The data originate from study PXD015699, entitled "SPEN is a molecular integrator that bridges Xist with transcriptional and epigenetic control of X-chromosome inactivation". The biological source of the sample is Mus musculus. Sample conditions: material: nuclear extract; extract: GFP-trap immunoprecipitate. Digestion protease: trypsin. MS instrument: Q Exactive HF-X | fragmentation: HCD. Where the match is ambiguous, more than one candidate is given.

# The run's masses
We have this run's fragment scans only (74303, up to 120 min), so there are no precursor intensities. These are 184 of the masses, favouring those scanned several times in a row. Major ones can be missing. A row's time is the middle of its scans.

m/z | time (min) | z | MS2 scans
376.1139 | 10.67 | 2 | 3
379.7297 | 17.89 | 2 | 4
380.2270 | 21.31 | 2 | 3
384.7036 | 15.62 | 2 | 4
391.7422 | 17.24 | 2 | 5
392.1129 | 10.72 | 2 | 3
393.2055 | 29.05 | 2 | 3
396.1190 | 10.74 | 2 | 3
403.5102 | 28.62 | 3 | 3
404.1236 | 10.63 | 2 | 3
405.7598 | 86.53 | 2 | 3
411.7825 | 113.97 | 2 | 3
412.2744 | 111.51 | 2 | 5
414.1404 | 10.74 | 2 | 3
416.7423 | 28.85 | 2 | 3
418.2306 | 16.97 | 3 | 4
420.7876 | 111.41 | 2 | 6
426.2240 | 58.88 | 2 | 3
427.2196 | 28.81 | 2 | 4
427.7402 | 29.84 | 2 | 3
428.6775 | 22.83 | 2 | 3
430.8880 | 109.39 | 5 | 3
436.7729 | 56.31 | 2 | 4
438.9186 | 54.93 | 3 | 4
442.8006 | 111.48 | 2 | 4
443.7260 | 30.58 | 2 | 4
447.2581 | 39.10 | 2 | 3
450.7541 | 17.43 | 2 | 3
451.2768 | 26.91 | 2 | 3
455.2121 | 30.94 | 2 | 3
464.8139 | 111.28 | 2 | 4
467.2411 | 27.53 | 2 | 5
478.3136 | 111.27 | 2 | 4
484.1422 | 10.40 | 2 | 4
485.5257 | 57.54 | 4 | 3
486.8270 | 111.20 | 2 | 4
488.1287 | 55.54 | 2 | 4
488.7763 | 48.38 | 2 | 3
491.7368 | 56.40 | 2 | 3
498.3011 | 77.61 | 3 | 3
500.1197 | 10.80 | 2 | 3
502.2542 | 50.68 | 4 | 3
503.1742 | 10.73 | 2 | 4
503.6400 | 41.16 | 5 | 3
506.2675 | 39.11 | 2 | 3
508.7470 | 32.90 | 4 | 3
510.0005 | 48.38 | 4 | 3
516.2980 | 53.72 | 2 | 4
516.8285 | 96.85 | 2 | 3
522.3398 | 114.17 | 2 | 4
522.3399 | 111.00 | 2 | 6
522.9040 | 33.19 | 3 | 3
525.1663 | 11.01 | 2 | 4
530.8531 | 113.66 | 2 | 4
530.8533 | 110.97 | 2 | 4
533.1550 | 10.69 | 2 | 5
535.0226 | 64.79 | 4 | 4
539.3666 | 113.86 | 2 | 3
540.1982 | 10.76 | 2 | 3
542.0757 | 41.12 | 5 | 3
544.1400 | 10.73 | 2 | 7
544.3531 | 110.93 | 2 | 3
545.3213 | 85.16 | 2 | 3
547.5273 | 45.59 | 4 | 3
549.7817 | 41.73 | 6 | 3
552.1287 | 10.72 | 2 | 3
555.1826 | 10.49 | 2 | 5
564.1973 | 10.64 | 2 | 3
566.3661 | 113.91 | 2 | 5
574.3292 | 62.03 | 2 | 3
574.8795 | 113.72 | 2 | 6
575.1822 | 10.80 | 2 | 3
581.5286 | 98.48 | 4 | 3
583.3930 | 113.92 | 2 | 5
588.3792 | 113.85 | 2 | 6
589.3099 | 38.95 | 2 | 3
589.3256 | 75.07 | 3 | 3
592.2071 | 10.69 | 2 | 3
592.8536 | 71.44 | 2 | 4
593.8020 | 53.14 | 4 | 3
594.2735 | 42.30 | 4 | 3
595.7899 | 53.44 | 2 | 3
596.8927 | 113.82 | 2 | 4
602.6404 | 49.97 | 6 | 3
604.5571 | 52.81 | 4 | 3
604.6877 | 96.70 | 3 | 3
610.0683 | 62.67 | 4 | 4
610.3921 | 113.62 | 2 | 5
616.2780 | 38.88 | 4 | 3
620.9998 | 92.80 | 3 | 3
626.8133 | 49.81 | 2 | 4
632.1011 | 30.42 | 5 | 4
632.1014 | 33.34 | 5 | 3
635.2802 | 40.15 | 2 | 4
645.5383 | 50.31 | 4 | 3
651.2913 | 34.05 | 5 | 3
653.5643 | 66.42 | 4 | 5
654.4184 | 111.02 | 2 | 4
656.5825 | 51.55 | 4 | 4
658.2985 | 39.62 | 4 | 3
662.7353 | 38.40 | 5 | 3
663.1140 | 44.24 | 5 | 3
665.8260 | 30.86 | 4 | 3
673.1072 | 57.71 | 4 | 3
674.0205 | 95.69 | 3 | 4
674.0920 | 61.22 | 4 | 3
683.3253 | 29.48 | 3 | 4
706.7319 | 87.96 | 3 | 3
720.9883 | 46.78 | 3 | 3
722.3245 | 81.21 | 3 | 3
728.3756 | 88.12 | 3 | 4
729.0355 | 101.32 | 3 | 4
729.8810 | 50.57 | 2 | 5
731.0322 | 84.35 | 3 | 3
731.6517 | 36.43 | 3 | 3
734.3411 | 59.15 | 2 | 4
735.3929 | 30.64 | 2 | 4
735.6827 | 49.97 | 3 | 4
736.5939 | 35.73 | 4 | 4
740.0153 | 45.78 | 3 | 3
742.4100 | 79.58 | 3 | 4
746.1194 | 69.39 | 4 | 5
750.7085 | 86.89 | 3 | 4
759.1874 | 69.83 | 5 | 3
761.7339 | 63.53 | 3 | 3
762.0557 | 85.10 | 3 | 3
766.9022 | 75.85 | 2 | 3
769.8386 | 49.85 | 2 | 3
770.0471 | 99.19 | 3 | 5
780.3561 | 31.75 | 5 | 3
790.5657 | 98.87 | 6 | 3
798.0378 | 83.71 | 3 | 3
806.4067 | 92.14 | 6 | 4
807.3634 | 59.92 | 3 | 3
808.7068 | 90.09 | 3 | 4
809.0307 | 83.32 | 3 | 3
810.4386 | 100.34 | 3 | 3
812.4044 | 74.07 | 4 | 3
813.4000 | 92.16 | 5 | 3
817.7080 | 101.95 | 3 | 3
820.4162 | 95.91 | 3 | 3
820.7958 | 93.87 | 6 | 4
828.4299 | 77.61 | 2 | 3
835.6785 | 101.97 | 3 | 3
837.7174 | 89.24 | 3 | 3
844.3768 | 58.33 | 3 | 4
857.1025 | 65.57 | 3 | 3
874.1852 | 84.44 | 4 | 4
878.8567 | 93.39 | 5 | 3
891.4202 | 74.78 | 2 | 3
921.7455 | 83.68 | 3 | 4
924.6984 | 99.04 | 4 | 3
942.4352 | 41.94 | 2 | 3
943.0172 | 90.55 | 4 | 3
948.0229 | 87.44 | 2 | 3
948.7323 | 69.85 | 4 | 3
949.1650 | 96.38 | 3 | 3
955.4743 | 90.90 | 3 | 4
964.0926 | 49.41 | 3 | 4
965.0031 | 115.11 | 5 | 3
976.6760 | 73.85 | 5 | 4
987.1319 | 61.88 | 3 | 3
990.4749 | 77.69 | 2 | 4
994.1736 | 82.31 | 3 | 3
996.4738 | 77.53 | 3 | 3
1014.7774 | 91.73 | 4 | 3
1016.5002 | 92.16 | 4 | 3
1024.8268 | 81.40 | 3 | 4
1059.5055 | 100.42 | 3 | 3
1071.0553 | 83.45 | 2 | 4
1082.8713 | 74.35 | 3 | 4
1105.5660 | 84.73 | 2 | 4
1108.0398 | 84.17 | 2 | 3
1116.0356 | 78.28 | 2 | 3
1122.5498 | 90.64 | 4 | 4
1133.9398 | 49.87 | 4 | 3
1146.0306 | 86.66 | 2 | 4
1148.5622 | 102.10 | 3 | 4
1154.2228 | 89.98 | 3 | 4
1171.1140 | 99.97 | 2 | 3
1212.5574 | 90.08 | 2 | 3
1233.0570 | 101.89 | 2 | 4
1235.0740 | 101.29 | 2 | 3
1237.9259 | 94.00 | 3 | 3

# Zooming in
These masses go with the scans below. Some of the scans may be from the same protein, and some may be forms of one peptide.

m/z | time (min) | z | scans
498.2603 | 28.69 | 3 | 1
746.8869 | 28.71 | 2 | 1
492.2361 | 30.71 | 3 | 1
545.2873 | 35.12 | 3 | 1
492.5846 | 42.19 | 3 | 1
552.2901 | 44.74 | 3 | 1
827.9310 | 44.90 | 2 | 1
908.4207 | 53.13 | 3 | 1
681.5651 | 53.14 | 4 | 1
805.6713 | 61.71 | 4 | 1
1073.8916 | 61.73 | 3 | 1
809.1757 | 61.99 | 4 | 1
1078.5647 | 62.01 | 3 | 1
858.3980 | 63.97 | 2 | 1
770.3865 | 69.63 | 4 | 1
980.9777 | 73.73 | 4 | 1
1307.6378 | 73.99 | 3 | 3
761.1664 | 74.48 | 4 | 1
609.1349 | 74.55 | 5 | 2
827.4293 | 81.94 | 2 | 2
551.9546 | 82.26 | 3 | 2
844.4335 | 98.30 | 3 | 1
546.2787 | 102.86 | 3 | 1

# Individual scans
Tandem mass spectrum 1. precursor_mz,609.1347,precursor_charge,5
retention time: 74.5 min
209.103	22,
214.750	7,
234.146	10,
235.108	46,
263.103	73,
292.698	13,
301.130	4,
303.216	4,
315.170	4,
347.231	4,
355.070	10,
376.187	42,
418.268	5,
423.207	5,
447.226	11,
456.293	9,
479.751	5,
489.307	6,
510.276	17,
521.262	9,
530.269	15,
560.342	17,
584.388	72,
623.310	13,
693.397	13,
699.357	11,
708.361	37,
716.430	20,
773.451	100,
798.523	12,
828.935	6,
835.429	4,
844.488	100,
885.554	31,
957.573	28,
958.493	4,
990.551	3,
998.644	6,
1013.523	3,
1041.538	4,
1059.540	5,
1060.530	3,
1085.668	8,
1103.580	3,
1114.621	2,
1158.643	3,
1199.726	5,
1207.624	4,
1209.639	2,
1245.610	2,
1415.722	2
Leading candidate: AHNGSLQHLTWLGLQWNSLSTLPAIRK - almost certain, 99%
Source protein: E3 SUMO-protein ligase RanBP2 (Ranbp2, Q9ERU9)
Peak annotations:
  584.388 y5
  708.361 b13²⁺
  885.554 y8
  209.103 b2
  510.276 b14³⁺
  530.269 b10²⁺
  623.310 b11²⁺
  693.397 y12²⁺
  292.698 y5²⁺
  798.523 y7
  699.357 b13-H2O²⁺
  521.262 b10-H2O²⁺
  1085.668 y10
  998.644 y9
  828.935 b15²⁺
  479.751 b9²⁺
  423.207 b8²⁺
  1059.540 b10
  1199.726 y11
  303.216 y2
  1041.538 b10-H2O
  958.493 b9
  315.170 NSL internal
  1013.523 b18-H2O²⁺
  1158.643 y20-H2O²⁺
  1245.610 b11
  1415.722 b13

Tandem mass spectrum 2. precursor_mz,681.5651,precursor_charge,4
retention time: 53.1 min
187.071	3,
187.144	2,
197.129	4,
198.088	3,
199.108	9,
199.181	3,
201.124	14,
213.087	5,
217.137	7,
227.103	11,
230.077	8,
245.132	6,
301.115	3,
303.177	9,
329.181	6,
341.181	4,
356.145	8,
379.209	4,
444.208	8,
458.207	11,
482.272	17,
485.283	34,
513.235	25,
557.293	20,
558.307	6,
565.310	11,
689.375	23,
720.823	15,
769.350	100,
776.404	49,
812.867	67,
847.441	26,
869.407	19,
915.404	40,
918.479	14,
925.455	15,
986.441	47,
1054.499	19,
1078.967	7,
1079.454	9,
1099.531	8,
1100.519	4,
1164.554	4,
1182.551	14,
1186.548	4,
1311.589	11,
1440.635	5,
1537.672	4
Leading candidate: KAEDIENDALSPEEQEECKNYLR - almost certain, 99%
Source protein: E3 SUMO-protein ligase RanBP2 (Ranbp2, Q9ERU9)
Peak annotations:
  769.350 y12²⁺
  812.867 y13²⁺
  986.441 b9
  915.404 b8
  513.235 y12³⁺
  557.293 b5
  869.407 y14²⁺
  1054.499 y8
  720.823 y11²⁺
  925.455 y7
  201.124 LS internal
  1182.551 y9
  1311.589 y10
  458.207 b8²⁺
  565.310 y4
  227.103 PE internal
  199.108 PE-CO internal
  444.208 b4
  356.145 PEE internal
  230.077 ND internal
  1099.531 b10
  329.181 b3
  1440.635 y11
  1186.548 b11
  1164.554 y9-H2O
  301.115 NDA internal
  187.071 DA internal

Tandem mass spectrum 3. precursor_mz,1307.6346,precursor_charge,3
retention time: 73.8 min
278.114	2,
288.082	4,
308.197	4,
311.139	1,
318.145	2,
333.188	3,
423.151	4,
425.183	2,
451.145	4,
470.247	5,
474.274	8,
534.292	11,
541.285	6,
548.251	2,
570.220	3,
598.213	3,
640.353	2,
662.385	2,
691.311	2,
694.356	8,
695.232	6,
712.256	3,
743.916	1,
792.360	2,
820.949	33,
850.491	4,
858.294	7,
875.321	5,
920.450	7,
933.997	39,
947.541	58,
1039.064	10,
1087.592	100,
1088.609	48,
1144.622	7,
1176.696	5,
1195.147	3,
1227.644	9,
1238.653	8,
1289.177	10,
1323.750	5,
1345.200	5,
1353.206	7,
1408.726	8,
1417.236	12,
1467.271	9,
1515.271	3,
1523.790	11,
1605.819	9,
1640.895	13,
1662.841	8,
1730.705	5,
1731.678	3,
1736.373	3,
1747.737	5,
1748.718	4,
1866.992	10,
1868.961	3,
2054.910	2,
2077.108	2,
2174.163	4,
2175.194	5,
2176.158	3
Leading candidate: GDDYFNYNVQQTSTNPPLPEPGYFTKPPLVAHASR - almost certain, 99%
Source protein: E3 SUMO-protein ligase RanBP2 (Ranbp2, Q9ERU9)
Peak annotations:
  1087.592 y20²⁺
  947.541 y9
  933.997 y17²⁺
  820.949 y15²⁺
  1640.895 y15
  1417.236 y26²⁺
  534.292 PPLPE internal
  1523.790 y28²⁺
  1866.992 y17
  1039.064 y19²⁺
  1289.177 y24²⁺
  474.274 y9²⁺
  694.356 PGYFTK internal
  1238.653 y23²⁺
  1408.726 y26-NH3²⁺
  1353.206 y25²⁺
  1144.622 y21²⁺
  858.294 b7-NH3
  541.285 y5
  695.232 b6-NH3
  875.321 b7
  1730.705 b15-NH3
  1323.750 y12
  1747.737 b15
  1176.696 y11
  470.247 y4
  850.491 y8
  288.082 b3
  2174.163 y20
  423.151 a4
  308.197 PPL internal
  451.145 b4
  1195.147 y22²⁺
  333.188 y3
  570.220 a5
  1515.271 y28-NH3²⁺
  598.213 b5
  712.256 b6
  2077.108 y19
  662.385 y12²⁺
  640.353 y6
  278.114 NY internal
  2054.910 b18
  691.311 PEPGYF internal
  318.145 PGY internal
  425.183 YFN internal
  311.139 YF internal
  743.916 y13²⁺

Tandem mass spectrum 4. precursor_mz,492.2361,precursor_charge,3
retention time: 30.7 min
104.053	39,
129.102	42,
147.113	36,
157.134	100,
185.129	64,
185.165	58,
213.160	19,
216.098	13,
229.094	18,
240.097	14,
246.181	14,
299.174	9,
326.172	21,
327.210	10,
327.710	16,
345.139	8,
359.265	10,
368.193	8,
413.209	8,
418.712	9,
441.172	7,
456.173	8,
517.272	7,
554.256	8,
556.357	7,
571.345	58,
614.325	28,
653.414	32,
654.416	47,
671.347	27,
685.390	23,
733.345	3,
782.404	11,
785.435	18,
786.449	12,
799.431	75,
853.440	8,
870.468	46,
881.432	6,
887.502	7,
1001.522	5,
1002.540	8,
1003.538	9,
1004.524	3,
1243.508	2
Leading candidate: NTLTENMGPNQQK - highly likely, 90%
Source protein: E3 SUMO-protein ligase RanBP2 (Ranbp2, Q9ERU9)
Peak annotations:
  129.102 y1-H2O
  104.053 imm. M
  147.113 y1
  614.325 y5
  671.347 y6
  216.098 b2
  517.272 y4
Further peaks fit a co-eluting peptide: LANNPDIVK (2+, m/z 492.28): b2 185.129, y2 246.181, b3 299.174, y3 359.265, y5 571.345, y6 685.390, y7 799.431, y8 870.468

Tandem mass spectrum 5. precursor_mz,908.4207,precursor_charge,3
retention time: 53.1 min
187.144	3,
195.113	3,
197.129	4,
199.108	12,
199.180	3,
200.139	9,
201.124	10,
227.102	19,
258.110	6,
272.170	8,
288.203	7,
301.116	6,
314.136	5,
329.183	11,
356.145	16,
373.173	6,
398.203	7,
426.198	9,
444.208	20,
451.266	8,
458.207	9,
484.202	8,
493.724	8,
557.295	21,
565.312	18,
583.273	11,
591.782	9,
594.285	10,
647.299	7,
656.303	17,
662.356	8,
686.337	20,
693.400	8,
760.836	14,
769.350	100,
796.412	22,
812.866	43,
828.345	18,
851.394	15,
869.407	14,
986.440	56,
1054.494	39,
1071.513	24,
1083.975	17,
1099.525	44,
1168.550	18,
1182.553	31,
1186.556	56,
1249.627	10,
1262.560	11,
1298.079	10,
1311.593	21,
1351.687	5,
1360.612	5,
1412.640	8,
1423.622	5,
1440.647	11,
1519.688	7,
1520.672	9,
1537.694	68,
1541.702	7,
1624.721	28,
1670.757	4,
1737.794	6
The same neutral mass as scan 2, at another charge and at about the same time. The peaks in common include scan 2's y4, y8, y9, y10, y11, y12²⁺, y13²⁺ and y14²⁺.
Leading candidate: KAEDIENDALSPEEQEECKNYLR - almost certain, 99%
Source protein: E3 SUMO-protein ligase RanBP2 (Ranbp2, Q9ERU9)
Peak annotations:
  769.350 y12²⁺
  1537.694 y12
  986.440 b9
  1186.556 b11
  1099.525 b10
  812.866 y13²⁺
  1054.494 y8
  1182.553 y9
  1624.721 y13
  796.412 y6
  1311.593 y10
  557.295 b5
  444.208 b4
  686.337 b6
  227.102 PE internal
  565.312 y4
  1168.550 b11-H2O
  656.303 y10²⁺
  1083.975 y18²⁺
  356.145 PEE internal
  760.836 y12-NH3²⁺
  869.407 y14²⁺
  199.108 PE-CO internal
  1440.647 y11
  1262.560 y21²⁺
  329.183 b3
  583.273 y9-NH3²⁺
  201.124 LS internal
  1298.079 y22²⁺
  458.207 b8²⁺
  200.139 b2
  426.198 b4-H2O
  1520.672 y12-NH3
  591.782 y9²⁺
  484.202 PEEQ internal
  1412.640 b13
  451.266 y3
  493.724 b9²⁺
  693.400 y5
  647.299 y10-H2O²⁺
  288.203 y2
  1519.688 y12-H2O
  1541.702 b14
  301.116 NDA internal
  258.110 EQ internal
  1737.794 y14
  314.136 SPE internal
  1423.622 y11-NH3

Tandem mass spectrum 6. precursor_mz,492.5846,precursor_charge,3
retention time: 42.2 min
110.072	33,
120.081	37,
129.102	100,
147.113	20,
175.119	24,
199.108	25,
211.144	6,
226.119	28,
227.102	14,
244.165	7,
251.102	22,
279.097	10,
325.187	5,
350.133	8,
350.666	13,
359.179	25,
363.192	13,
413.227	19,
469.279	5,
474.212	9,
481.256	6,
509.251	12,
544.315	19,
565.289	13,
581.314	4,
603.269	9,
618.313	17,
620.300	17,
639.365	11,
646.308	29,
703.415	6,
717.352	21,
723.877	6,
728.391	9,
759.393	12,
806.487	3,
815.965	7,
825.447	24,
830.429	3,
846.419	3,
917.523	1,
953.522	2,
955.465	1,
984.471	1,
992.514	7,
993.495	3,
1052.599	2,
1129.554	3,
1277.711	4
Leading candidate: [Gln->pyro-Glu]-QLFHHLPQETSR - almost certain, 99%
Source protein: E3 SUMO-protein ligase RanBP2 (Ranbp2, Q9ERU9)
Peak annotations:
  120.081 imm. F
  110.072 imm. H
  646.308 b5
  359.179 y6²⁺
  175.119 y1
  717.352 y6
  618.313 a5
  620.300 y5
  350.666 y6-NH3²⁺
  509.251 b4
  759.393 b6
  603.269 y5-NH3
  481.256 a4
  830.429 y7

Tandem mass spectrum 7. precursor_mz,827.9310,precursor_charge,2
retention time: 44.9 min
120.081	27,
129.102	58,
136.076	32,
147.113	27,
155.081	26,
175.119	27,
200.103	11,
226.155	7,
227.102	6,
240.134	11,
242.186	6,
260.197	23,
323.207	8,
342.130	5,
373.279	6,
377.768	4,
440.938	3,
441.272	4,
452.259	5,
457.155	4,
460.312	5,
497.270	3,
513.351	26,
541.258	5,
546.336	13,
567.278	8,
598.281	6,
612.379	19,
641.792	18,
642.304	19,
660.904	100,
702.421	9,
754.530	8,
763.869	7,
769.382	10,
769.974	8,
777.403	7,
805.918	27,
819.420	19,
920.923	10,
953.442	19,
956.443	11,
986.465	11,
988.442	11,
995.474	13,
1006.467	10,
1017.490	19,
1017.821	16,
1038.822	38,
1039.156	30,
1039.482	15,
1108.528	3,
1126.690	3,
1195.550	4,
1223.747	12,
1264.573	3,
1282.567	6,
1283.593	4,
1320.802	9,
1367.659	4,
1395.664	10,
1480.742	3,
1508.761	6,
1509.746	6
Leading candidate: TPPRWAEDQNSLLK - almost certain, 99%
Source protein: E3 SUMO-protein ligase RanBP2 (Ranbp2, Q9ERU9)
Peak annotations:
  129.102 y1-H2O
  147.113 y1
  260.197 y2
  953.442 b8
  819.420 parent-NH3²⁺
  641.792 b11²⁺
  1395.664 b12
  702.421 y6
  777.403 y13²⁺
  598.281 b10²⁺
  1282.567 b11
  373.279 y3
  242.186 y2-H2O
  1508.761 b13
  460.312 y4
  452.259 b4
  541.258 b9²⁺
  1195.550 b10
  1264.573 b11-H2O

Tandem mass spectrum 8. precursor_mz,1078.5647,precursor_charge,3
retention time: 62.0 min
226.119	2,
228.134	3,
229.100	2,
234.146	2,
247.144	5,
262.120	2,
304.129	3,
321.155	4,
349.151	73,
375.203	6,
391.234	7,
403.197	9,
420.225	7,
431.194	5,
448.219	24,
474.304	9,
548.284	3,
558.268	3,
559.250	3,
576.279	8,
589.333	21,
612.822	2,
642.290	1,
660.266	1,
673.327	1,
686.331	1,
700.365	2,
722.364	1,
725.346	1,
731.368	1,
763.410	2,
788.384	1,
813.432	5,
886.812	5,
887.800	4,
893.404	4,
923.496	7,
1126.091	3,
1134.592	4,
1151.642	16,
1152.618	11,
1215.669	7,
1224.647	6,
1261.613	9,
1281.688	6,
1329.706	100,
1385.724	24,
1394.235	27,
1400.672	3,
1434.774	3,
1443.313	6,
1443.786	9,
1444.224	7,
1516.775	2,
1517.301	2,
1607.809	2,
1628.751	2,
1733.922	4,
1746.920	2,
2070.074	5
Leading candidate: SNFVQPMQGEVIR[Methyl]PPLTTPAHTTQPTPFK - less likely, 30%; SNFVQPMQGE[Methyl]VIRPPLTTPAHTTQPTPFK - less likely, 10%
Source protein: E3 SUMO-protein ligase RanBP2 (Ranbp2, Q9ERU9), if the peptide is right
Peak annotations (first sequence):
  1329.706 y24²⁺
  349.151 b3
  448.219 b4
  589.333 y5
  1151.642 y21²⁺
  576.279 b5
  391.234 y3
  420.225 a4
  1215.669 y22²⁺
  1224.647 y11
  375.203 FVQ internal
  431.194 b4-NH3
  247.144 FV internal
  1733.922 y16
  321.155 a3
  228.134 VQ internal
  1434.774 y26-NH3²⁺
  559.250 b5-NH3
  548.284 a5
  558.268 b5-H2O
  612.822 y11²⁺
  700.365 y6-NH3
  262.120 NF internal
  226.119 QP internal
  229.100 PM internal
  642.290 PMQGEV internal
  673.327 b6

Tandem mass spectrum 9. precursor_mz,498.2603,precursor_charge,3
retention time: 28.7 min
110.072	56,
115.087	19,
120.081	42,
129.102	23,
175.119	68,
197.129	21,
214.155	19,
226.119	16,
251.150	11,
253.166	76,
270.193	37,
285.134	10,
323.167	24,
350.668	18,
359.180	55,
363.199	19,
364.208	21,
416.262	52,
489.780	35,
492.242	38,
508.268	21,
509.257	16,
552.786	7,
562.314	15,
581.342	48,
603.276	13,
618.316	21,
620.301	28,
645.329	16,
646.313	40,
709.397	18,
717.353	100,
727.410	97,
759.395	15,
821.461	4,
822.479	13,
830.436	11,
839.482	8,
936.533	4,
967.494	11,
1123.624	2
Compared with scan 6, this peptide measures about 17.03 Da heavier. Shared peaks include scan 6's y1, y5, y6, y6²⁺ and y7.
Leading candidate: QLFHHLPQETSR - almost certain, 99%
Source protein: E3 SUMO-protein ligase RanBP2 (Ranbp2, Q9ERU9)
Peak annotations:
  717.353 y6
  175.119 y1
  110.072 imm. H
  359.180 y6²⁺
  120.081 imm. F
  646.313 b5-NH3
  492.242 y4
  620.301 y5
  323.167 b5-H2O²⁺
  508.268 b4-H2O
  214.155 a2
  363.199 y3
  350.668 y6-NH3²⁺
  645.329 b5-H2O
  226.119 PQ internal
  759.395 b6-NH3
  603.276 y5-NH3
  251.150 HL internal
  830.436 y7
  967.494 y8
  285.134 FH internal
  552.786 y9²⁺

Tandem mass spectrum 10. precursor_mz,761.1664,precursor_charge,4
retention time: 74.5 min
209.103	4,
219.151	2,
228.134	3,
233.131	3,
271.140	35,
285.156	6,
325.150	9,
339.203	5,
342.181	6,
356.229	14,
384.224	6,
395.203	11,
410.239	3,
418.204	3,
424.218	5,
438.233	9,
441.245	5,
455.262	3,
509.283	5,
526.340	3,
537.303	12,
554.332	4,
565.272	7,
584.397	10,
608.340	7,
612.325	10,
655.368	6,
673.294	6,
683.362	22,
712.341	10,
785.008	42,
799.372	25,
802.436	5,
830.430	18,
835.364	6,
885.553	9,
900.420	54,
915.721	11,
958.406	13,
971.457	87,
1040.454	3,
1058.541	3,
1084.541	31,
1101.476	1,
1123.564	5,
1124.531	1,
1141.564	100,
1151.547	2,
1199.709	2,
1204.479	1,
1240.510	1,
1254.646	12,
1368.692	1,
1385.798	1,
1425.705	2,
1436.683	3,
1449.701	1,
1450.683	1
The same neutral mass as scan 1, in a different charge state and at about the same time. The peaks in common include that scan's b2, y5, y8 and y11.
Leading candidate: AHNGSLQHLTWLGLQWNSLSTLPAIRK - about even, 60%
Source protein: E3 SUMO-protein ligase RanBP2 (Ranbp2, Q9ERU9), if the peptide is right
Peak annotations:
  584.397 y5
  885.553 y8
  209.103 b2
  1199.709 y11
  1385.798 y12

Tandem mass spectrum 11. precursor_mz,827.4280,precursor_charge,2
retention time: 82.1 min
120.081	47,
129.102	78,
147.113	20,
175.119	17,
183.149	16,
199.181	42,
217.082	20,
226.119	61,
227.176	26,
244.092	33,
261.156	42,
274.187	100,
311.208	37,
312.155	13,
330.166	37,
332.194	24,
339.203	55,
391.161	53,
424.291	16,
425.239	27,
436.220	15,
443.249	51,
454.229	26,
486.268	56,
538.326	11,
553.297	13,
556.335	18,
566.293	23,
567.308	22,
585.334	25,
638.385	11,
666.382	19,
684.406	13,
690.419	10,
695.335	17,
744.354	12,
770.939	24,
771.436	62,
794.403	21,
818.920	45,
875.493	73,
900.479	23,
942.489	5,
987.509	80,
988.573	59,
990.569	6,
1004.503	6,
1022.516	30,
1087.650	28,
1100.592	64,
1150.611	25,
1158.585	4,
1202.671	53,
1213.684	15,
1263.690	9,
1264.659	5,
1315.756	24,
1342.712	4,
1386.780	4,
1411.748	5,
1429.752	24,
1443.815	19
Leading candidate: QDFLKEVVESFANK - almost certain, 99%
Source protein: E3 SUMO-protein ligase RanBP2 (Ranbp2, Q9ERU9)
Peak annotations:
  129.102 y1-H2O
  391.161 b3
  120.081 imm. F
  818.920 parent-NH3²⁺
  261.156 y2
  244.092 b2
  1022.516 y9
  1150.611 y10
  332.194 y3
  566.293 y5
  794.403 y7
  147.113 y1
  695.335 y6
  744.354 b6-NH3
  1263.690 y11
  1004.503 y9-H2O
  942.489 b8-NH3

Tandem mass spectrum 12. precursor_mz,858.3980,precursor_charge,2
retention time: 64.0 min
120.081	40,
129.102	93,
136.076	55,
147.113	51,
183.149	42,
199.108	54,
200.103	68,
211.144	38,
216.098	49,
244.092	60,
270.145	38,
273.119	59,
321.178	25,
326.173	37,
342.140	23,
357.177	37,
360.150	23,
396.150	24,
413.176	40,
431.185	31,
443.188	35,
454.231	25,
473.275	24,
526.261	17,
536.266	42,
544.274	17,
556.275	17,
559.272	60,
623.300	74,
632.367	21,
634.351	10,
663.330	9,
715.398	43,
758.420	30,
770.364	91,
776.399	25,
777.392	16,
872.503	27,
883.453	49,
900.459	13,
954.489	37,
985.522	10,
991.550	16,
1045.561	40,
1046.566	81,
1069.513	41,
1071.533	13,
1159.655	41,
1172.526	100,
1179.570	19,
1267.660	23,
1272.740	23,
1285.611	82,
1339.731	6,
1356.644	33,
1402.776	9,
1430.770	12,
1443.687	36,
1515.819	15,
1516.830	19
Leading candidate: SGQSALCDALFSSQSSK - almost certain, 99%
Source protein: E3 SUMO-protein ligase RanBP2 (Ranbp2, Q9ERU9)
Peak annotations:
  1172.526 y11
  129.102 y1-H2O
  770.364 y7
  1285.611 y12
  623.300 y6
  273.119 b3
  147.113 y1
  216.098 QS internal
  883.453 y8
  536.266 y5
  1069.513 y10
  413.176 b5-H2O
  120.081 imm. F
  954.489 y9
  1443.687 y14
  1356.644 y13
  431.185 b5
  321.178 y3
  342.140 b4-H2O
  360.150 b4
  526.261 b6-H2O
  544.274 b6

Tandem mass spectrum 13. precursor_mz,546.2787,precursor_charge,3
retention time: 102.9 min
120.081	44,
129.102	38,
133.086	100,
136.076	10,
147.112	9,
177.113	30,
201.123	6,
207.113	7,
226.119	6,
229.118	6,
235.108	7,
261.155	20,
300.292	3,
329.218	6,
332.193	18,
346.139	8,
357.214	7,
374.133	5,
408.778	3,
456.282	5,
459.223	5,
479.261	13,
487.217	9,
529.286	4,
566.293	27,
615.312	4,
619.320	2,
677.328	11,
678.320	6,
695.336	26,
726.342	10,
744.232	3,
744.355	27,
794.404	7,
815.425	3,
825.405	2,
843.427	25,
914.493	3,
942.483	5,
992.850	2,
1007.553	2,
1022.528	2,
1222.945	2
Against scan 11, the neutral mass is about 17.03 Da lighter. The peaks in common include scan 11's y1, y2, y3, y5, y6, y7 and y9. Moved by the same mass: scan 11's b3 to 374.133.
Leading candidate: [Gln->pyro-Glu]-QDFLKEVVESFANK - almost certain, 99%
Source protein: E3 SUMO-protein ligase RanBP2 (Ranbp2, Q9ERU9)
Peak annotations:
  120.081 imm. F
  129.102 y1-H2O
  566.293 y5
  744.355 b6
  695.336 y6
  843.427 b7
  261.155 y2
  332.193 y3
  479.261 y4
  677.328 y6-H2O
  726.342 b6-H2O
  487.217 b4
  147.112 y1
  346.139 a3
  357.214 KEV internal
  207.113 SF-CO internal
  235.108 SF internal
  794.404 y7
  201.123 EV-CO internal
  229.118 EV internal
  374.133 b3
  942.483 b8
  459.223 a4
  456.282 KEVV internal
  615.312 b5
  815.425 a7
  914.493 a8
  825.405 b7-H2O
  1022.528 y9

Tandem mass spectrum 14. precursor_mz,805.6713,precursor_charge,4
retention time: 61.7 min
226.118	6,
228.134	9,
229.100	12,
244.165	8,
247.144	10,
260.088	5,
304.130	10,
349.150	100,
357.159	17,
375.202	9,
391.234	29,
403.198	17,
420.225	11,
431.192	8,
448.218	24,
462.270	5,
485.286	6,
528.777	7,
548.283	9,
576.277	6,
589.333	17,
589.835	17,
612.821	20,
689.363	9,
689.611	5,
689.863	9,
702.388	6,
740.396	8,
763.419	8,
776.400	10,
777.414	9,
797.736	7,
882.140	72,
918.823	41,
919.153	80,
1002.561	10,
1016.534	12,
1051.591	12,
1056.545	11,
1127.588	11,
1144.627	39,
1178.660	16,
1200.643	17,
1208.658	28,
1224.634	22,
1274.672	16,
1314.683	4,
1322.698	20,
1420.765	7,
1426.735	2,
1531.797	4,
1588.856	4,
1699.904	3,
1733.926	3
Leading candidate: SNFVQPMQGEVIRPPLTTPAHTTQPTPFK - highly likely, 90%
Source protein: E3 SUMO-protein ligase RanBP2 (Ranbp2, Q9ERU9)
Peak annotations:
  349.150 b3
  882.140 y24³⁺
  1144.627 y21²⁺
  391.234 y3
  1208.658 y22²⁺
  448.218 b4
  1224.634 y11
  1322.698 y24²⁺
  612.821 y11²⁺
  357.159 QPM internal
  589.333 y5
  229.100 PM internal
  1051.591 y19²⁺
  1056.545 y9
  420.225 a4
  1127.588 y10
  247.144 FV internal
  375.202 FVQ internal
  548.283 a5
  228.134 VQ internal
  763.419 y21³⁺
  431.192 b4-NH3
  528.777 y9²⁺
  576.277 b5
  226.118 QP internal
  1733.926 y16
  1426.735 y13

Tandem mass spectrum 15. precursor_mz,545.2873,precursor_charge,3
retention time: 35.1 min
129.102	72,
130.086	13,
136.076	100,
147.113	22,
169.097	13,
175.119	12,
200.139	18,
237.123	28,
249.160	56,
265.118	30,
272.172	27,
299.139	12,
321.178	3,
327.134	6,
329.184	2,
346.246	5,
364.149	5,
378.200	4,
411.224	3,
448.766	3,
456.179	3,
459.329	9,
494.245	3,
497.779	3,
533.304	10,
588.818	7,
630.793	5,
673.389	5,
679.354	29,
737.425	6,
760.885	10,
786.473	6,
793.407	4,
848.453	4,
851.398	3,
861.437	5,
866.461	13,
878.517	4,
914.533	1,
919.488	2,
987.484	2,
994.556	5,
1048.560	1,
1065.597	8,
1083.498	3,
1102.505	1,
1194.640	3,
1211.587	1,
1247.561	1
Leading candidate: LYYEAKEYDLAKK - almost certain, 99%
Source protein: E3 SUMO-protein ligase RanBP2 (Ranbp2, Q9ERU9)
Peak annotations:
  136.076 imm. Y
  129.102 y1-H2O
  249.160 a2
  679.354 y11²⁺
  147.113 y1
  200.139 AK internal
  130.086 y1-NH3
  866.461 y7
  299.139 YY-CO internal
  760.885 y12²⁺
  533.304 y9²⁺
  459.329 y4
  1065.597 y9
  588.818 y10-H2O²⁺
  737.425 y6
  327.134 YY internal
  994.556 y8
  364.149 YEA internal
  346.246 y3
  848.453 y7-H2O
  456.179 YYE internal
  1194.640 y10
  497.779 y8²⁺
  329.184 EAK internal
  1048.560 y9-NH3
Further peaks fit a co-eluting peptide: TYIPALEQSADGHKDTGASSK (4+, m/z 544.77): b2 265.118, y3 321.178, b3 378.200, y8 793.407, y10 987.484

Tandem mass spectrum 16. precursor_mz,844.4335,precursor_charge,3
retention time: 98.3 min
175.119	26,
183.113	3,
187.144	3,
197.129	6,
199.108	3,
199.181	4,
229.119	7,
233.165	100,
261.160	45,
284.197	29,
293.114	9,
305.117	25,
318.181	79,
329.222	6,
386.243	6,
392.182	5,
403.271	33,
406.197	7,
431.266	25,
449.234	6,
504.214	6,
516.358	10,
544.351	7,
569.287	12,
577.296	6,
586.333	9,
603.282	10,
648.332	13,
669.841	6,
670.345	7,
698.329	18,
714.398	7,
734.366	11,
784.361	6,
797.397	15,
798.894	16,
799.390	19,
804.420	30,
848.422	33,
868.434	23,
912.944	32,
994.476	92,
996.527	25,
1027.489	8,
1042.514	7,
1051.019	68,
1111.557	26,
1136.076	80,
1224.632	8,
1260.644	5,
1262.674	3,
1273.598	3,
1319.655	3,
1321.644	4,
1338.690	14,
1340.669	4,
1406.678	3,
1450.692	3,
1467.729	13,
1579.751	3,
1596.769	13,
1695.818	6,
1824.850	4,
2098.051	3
Leading candidate: FLGLLYEVEENIDKAVECYKR - almost certain, 99%
Source protein: E3 SUMO-protein ligase RanBP2 (Ranbp2, Q9ERU9)
Peak annotations:
  233.165 a2
  994.476 y16²⁺
  1136.076 y19²⁺
  318.181 b3
  1051.019 y17²⁺
  261.160 b2
  848.422 y14²⁺
  403.271 a4
  912.944 y15²⁺
  284.197 LGL internal
  1111.557 y9
  175.119 y1
  431.266 b4
  996.527 y8
  868.434 y7
  799.390 y13²⁺ iso1
  698.329 y5
  798.894 y13²⁺
  797.397 y6
  1338.690 y11
  1596.769 y13
  1467.729 y12
  569.287 y4
  734.366 y12²⁺
  516.358 a5
  293.114 YE internal
  1224.632 y10
  229.119 EV internal
  1042.514 y17-NH3²⁺
  406.197 LYE internal
  670.345 y11²⁺ iso1
  544.351 b5
  669.841 y11²⁺
  392.182 YEV internal
  1579.751 y13-NH3
  1450.692 y12-NH3

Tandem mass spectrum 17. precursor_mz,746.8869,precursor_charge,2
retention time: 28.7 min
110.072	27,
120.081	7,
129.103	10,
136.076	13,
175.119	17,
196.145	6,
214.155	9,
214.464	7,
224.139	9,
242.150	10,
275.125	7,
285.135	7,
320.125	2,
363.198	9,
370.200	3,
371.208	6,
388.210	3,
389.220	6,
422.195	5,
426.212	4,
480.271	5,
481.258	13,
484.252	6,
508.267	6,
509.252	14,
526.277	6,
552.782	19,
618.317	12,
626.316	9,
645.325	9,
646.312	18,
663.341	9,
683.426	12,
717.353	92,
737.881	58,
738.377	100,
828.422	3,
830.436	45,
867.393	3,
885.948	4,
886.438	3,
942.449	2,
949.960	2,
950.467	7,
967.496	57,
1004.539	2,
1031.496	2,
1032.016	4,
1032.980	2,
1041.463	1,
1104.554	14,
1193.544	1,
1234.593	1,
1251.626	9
The same neutral mass as scan 9, at another charge and at about the same time. Shared peaks include that scan's y1, y3, y6, y7, y8 and y9²⁺.
Leading candidate: QLFHHLPQETSR - almost certain, 99%
Source protein: E3 SUMO-protein ligase RanBP2 (Ranbp2, Q9ERU9)
Peak annotations:
  738.377 parent-NH3²⁺
  717.353 y6
  737.881 parent-H2O²⁺
  967.496 y8
  830.436 y7
  110.072 imm. H
  552.782 y9²⁺
  646.312 b5-NH3
  175.119 y1
  509.252 b4-NH3
  1104.554 y9
  242.150 b2
  626.316 y10²⁺
  224.139 b2-H2O
  214.155 a2
  363.198 y3
  645.325 b5-H2O
  663.341 b5
  1251.626 y10
  285.135 FH internal
  275.125 HH internal
  120.081 imm. F
  950.467 y8-NH3
  484.252 y8²⁺
  389.220 b3
  526.277 b4
  508.267 b4-H2O
  371.208 b3-H2O
  422.195 FHH internal
  388.210 HHL internal
  1234.593 y10-NH3

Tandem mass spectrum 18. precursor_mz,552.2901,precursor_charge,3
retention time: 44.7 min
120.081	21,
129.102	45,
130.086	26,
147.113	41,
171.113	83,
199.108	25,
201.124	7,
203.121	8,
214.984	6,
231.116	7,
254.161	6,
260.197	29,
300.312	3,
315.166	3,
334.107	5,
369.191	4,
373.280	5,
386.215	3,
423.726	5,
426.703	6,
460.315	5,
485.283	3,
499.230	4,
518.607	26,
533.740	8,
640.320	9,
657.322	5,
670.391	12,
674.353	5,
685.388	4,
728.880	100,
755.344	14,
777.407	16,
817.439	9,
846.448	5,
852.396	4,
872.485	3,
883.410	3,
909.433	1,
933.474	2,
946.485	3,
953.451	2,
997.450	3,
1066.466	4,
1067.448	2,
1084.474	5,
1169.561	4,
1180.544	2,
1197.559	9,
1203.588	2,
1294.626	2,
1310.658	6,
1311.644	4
Same neutral mass as scan 7, at another charge and at about the same time. The peaks in common include that scan's b8, y1, y2, y3, y4 and y13²⁺.
Leading candidate: TPPRWAEDQNSLLK - almost certain, 99%
Source protein: E3 SUMO-protein ligase RanBP2 (Ranbp2, Q9ERU9)
Peak annotations:
  728.880 y12²⁺
  171.113 a2
  129.102 y1-H2O
  147.113 y1
  260.197 y2
  130.086 y1-NH3
  518.607 y13³⁺
  199.108 b2
  777.407 y13²⁺
  755.344 PRWAED internal
  817.439 y7
  640.320 PRWAE internal
  201.124 SL internal
  254.161 PR internal
  460.315 y4
  373.280 y3
  685.388 y6-NH3
  946.485 y8
  315.166 NSL internal
  953.451 b8
  1203.588 y10

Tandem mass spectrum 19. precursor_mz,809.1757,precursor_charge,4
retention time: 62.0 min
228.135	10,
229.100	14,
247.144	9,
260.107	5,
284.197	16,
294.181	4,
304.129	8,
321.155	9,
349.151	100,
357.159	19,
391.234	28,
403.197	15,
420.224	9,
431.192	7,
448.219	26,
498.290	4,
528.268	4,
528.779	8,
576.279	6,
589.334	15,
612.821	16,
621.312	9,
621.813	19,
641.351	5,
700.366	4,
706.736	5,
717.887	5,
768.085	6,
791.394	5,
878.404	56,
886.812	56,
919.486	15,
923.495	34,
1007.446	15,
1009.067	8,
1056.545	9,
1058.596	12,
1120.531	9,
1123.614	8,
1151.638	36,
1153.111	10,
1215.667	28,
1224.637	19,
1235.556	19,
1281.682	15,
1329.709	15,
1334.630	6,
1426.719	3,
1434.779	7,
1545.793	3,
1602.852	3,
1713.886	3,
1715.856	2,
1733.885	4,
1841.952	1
Compared with scan 14, the neutral mass is about 14.02 Da heavier. The peaks in common include that scan's b5, y3, y5, y9, y9²⁺, y11, y11²⁺ and y13. Moved by the same mass, divided by the ion's charge: that scan's y19²⁺ to 1058.596, y21²⁺ to 1151.638, y21³⁺ to 768.085, y22²⁺ to 1215.667, y24²⁺ to 1329.709.
Leading candidate: SNFVQPMQGEVIR[Methyl]PPLTTPAHTTQPTPFK - more likely than not, 80%
Source protein: E3 SUMO-protein ligase RanBP2 (Ranbp2, Q9ERU9), if the peptide is right
Peak annotations:
  349.151 b3
  886.812 y24³⁺
  1151.638 y21²⁺
  391.234 y3
  1215.667 y22²⁺
  448.219 b4
  1224.637 y11
  357.159 QPM internal
  612.821 y11²⁺
  1329.709 y24²⁺
  589.334 y5
  919.486 y8
  229.100 PM internal
  1058.596 y19²⁺
  228.135 VQ internal
  420.224 a4
  247.144 FV internal
  1056.545 y9
  321.155 a3
  1009.067 y18²⁺
  528.779 y9²⁺
  431.192 b4-NH3
  576.279 b5
  768.085 y21³⁺
  260.107 MQ internal
  700.366 y6-NH3
  294.181 y2
  1426.719 y13

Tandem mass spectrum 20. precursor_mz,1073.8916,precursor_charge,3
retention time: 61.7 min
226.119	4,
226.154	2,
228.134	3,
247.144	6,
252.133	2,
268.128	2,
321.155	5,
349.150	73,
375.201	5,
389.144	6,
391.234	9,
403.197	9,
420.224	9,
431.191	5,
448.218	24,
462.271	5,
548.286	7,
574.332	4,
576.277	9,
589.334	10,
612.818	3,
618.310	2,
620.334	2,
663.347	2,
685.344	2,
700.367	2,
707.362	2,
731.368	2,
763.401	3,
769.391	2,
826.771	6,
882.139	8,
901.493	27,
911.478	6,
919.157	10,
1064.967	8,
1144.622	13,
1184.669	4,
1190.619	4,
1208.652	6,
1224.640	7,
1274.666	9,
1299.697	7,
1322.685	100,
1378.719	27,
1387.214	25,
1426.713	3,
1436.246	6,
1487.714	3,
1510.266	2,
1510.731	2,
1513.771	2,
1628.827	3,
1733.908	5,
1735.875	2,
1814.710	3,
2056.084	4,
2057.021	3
Same neutral mass as scan 14, in a different charge state and at about the same time. Shared peaks include that scan's y5, y11, y11²⁺, y13, y16, y21²⁺, y22²⁺ and y24²⁺.
Leading candidate: SNFVQPMQGEVIRPPLTTPAHTTQPTPFK - highly likely, 90%
Source protein: E3 SUMO-protein ligase RanBP2 (Ranbp2, Q9ERU9)
Peak annotations:
  1322.685 y24²⁺
  349.150 b3
  901.493 y8-H2O
  448.218 b4
  1144.622 y21²⁺
  589.334 y5
  420.224 a4
  391.234 y3
  576.277 b5
  548.286 a5
  1224.640 y11
  247.144 FV internal
  1208.652 y22²⁺
  1436.246 y26²⁺
  375.201 FVQ internal
  1733.908 y16
  321.155 a3
  431.191 b4-NH3
  226.119 QP internal
  228.134 VQ internal
  1426.713 y13
  612.818 y11²⁺
  700.367 y6-NH3
  663.347 y12²⁺

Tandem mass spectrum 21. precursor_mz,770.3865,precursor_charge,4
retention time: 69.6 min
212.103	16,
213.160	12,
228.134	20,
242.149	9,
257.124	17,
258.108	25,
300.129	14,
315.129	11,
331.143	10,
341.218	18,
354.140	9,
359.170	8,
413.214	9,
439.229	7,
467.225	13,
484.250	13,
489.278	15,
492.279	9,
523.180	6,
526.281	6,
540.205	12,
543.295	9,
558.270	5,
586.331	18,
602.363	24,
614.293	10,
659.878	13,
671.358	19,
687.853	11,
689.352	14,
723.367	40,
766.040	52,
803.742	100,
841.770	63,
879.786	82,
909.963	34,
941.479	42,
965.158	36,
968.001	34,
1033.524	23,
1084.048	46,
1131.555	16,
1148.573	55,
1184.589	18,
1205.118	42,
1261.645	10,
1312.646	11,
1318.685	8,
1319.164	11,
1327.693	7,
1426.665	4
Leading candidate: GEAGQNLLETMAHDRLSQSGHMLLNLSR - highly likely, 90%
Source protein: E3 SUMO-protein ligase RanBP2 (Ranbp2, Q9ERU9)
Peak annotations:
  803.742 y21³⁺
  1148.573 y20²⁺
  766.040 y20³⁺
  1084.048 y19²⁺
  1205.118 y21²⁺
  968.001 y17²⁺
  258.108 b3
  602.363 y5
  1033.524 y18²⁺
  228.134 NL internal
  341.218 NLL internal
  257.124 AGQ internal
  489.278 y4
  689.352 y18³⁺
  300.129 GQN internal
  540.205 b6-NH3
  315.129 b4
  1261.645 y22²⁺
  492.279 y8²⁺
  413.214 GQNL internal
  1318.685 y23²⁺

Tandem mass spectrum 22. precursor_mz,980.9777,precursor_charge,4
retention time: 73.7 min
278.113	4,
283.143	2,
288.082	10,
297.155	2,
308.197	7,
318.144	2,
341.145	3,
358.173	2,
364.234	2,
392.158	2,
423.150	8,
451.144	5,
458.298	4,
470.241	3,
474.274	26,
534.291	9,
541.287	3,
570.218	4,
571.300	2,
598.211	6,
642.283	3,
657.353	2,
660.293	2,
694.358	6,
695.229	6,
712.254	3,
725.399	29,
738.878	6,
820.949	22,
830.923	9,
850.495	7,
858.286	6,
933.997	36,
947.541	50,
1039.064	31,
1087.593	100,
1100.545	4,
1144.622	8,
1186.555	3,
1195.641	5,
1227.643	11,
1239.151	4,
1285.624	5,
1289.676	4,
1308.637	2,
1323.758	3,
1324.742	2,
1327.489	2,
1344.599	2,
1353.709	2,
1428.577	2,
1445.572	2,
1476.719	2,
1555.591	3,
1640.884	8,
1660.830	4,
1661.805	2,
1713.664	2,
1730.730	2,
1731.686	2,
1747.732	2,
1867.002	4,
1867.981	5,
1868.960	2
The same neutral mass as scan 3, at another charge and at about the same time. Shared peaks include scan 3's y12, y15, y15²⁺, y17, y17²⁺, y19²⁺, y20²⁺ and y21²⁺.
Leading candidate: GDDYFNYNVQQTSTNPPLPEPGYFTKPPLVAHASR - highly likely, 90%
Source protein: E3 SUMO-protein ligase RanBP2 (Ranbp2, Q9ERU9)
Peak annotations:
  1087.593 y20²⁺
  947.541 y9
  933.997 y17²⁺
  1039.064 y19²⁺
  725.399 y20³⁺
  474.274 y9²⁺
  820.949 y15²⁺
  288.082 b3
  534.291 PPLPE internal
  1640.884 y15
  423.150 a4
  1144.622 y21²⁺
  850.495 y8
  308.197 PPL internal
  598.211 b5
  858.286 b7-NH3
  694.358 PGYFTK internal
  695.229 b6-NH3
  451.144 b4
  1867.002 y17
  570.218 a5
  278.113 NY internal
  1323.758 y12
  470.241 y4
  541.287 y5
  712.254 b6
  392.158 NYN internal
  1747.732 b15
  1445.572 b12
  318.144 PGY internal
  358.173 QQT internal
  1428.577 b12-NH3

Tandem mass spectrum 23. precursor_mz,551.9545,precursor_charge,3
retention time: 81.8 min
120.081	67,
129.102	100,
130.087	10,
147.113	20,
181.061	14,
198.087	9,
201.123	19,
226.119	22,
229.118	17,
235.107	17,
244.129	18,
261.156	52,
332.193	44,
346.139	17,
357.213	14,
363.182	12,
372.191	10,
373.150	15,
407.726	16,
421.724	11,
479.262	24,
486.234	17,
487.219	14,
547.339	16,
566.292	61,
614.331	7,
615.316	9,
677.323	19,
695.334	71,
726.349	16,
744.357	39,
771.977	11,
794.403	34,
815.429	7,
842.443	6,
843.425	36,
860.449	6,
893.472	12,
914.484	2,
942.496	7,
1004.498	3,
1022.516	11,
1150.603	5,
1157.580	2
The same neutral mass as scan 11, at another charge and at about the same time. The peaks in common include that scan's y1, y2, y3, y5, y6, y7, y9 and y10.
Leading candidate: QDFLKEVVESFANK - almost certain, 99%
Source protein: E3 SUMO-protein ligase RanBP2 (Ranbp2, Q9ERU9)
Peak annotations:
  129.102 y1-H2O
  695.334 y6
  120.081 imm. F
  566.292 y5
  261.156 y2
  332.193 y3
  744.357 b6-NH3
  843.425 b7-NH3
  794.403 y7
  479.262 y4
  147.113 y1
  201.123 EV-CO internal
  677.323 y6-H2O
  244.129 y2-NH3
  235.107 SF internal
  486.234 b4-H2O
  229.118 EV internal
  373.150 b3-H2O
  357.213 KEV internal
  487.219 b4-NH3
  893.472 y8
  421.724 b7-H2O²⁺
  1022.516 y9
  130.087 y1-NH3
  372.191 b6-H2O²⁺
  615.316 b5-NH3
  614.331 b5-H2O
  942.496 b8-NH3
  842.443 b7-H2O
  860.449 b7
  1150.603 y10
  1004.498 y9-H2O
  1157.580 b10-H2O

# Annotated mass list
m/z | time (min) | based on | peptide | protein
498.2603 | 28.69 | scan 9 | QLFHHLPQETSR | Ranbp2
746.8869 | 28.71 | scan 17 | QLFHHLPQETSR | Ranbp2
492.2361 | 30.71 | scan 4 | NTLTENMGPNQQK | Ranbp2
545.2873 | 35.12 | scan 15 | LYYEAKEYDLAKK | Ranbp2
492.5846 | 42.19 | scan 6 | [Gln->pyro-Glu]-QLFHHLPQETSR | Ranbp2
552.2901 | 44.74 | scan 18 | TPPRWAEDQNSLLK | Ranbp2
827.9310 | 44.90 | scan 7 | TPPRWAEDQNSLLK | Ranbp2
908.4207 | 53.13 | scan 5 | KAEDIENDALSPEEQEECKNYLR | Ranbp2
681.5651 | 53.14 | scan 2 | KAEDIENDALSPEEQEECKNYLR | Ranbp2
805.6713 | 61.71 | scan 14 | SNFVQPMQGEVIRPPLTTPAHTTQPTPFK | Ranbp2
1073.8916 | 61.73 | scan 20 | SNFVQPMQGEVIRPPLTTPAHTTQPTPFK | Ranbp2
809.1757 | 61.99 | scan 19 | SNFVQPMQGEVIR[Methyl]PPLTTPAHTTQPTPFK (uncertain) | Ranbp2, if the peptide is right
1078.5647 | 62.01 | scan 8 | SNFVQPMQGEVIR[Methyl]PPLTTPAHTTQPTPFK (only a guess) | Ranbp2, if the peptide is right
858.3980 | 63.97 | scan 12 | SGQSALCDALFSSQSSK | Ranbp2
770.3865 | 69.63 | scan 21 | GEAGQNLLETMAHDRLSQSGHMLLNLSR | Ranbp2
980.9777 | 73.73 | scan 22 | GDDYFNYNVQQTSTNPPLPEPGYFTKPPLVAHASR | Ranbp2
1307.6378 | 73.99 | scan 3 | GDDYFNYNVQQTSTNPPLPEPGYFTKPPLVAHASR | Ranbp2
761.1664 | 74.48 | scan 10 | AHNGSLQHLTWLGLQWNSLSTLPAIRK (uncertain) | Ranbp2, if the peptide is right
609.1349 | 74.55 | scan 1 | AHNGSLQHLTWLGLQWNSLSTLPAIRK | Ranbp2
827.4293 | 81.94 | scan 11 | QDFLKEVVESFANK | Ranbp2
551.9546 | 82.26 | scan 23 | QDFLKEVVESFANK | Ranbp2
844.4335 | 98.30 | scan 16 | FLGLLYEVEENIDKAVECYKR | Ranbp2
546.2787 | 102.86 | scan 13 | [Gln->pyro-Glu]-QDFLKEVVESFANK | Ranbp2

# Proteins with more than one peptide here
- Scans 1, 2, 3, 4, 5, 6, 7, 9, 11, 12, 13, 14, 15, 16, 17, 18, 20, 21, 22 and 23: 12 peptides of E3 SUMO-protein ligase RanBP2 (Ranbp2, Q9ERU9). These scans cover residues 35-47, 65-85, 336-363, 366-396, 429-455, 459-470, 690-712, 799-812, 957-991, 1003-1031 and 1103-1115 of its 3053 residues. Scans 8, 10 and 19 may belong here too.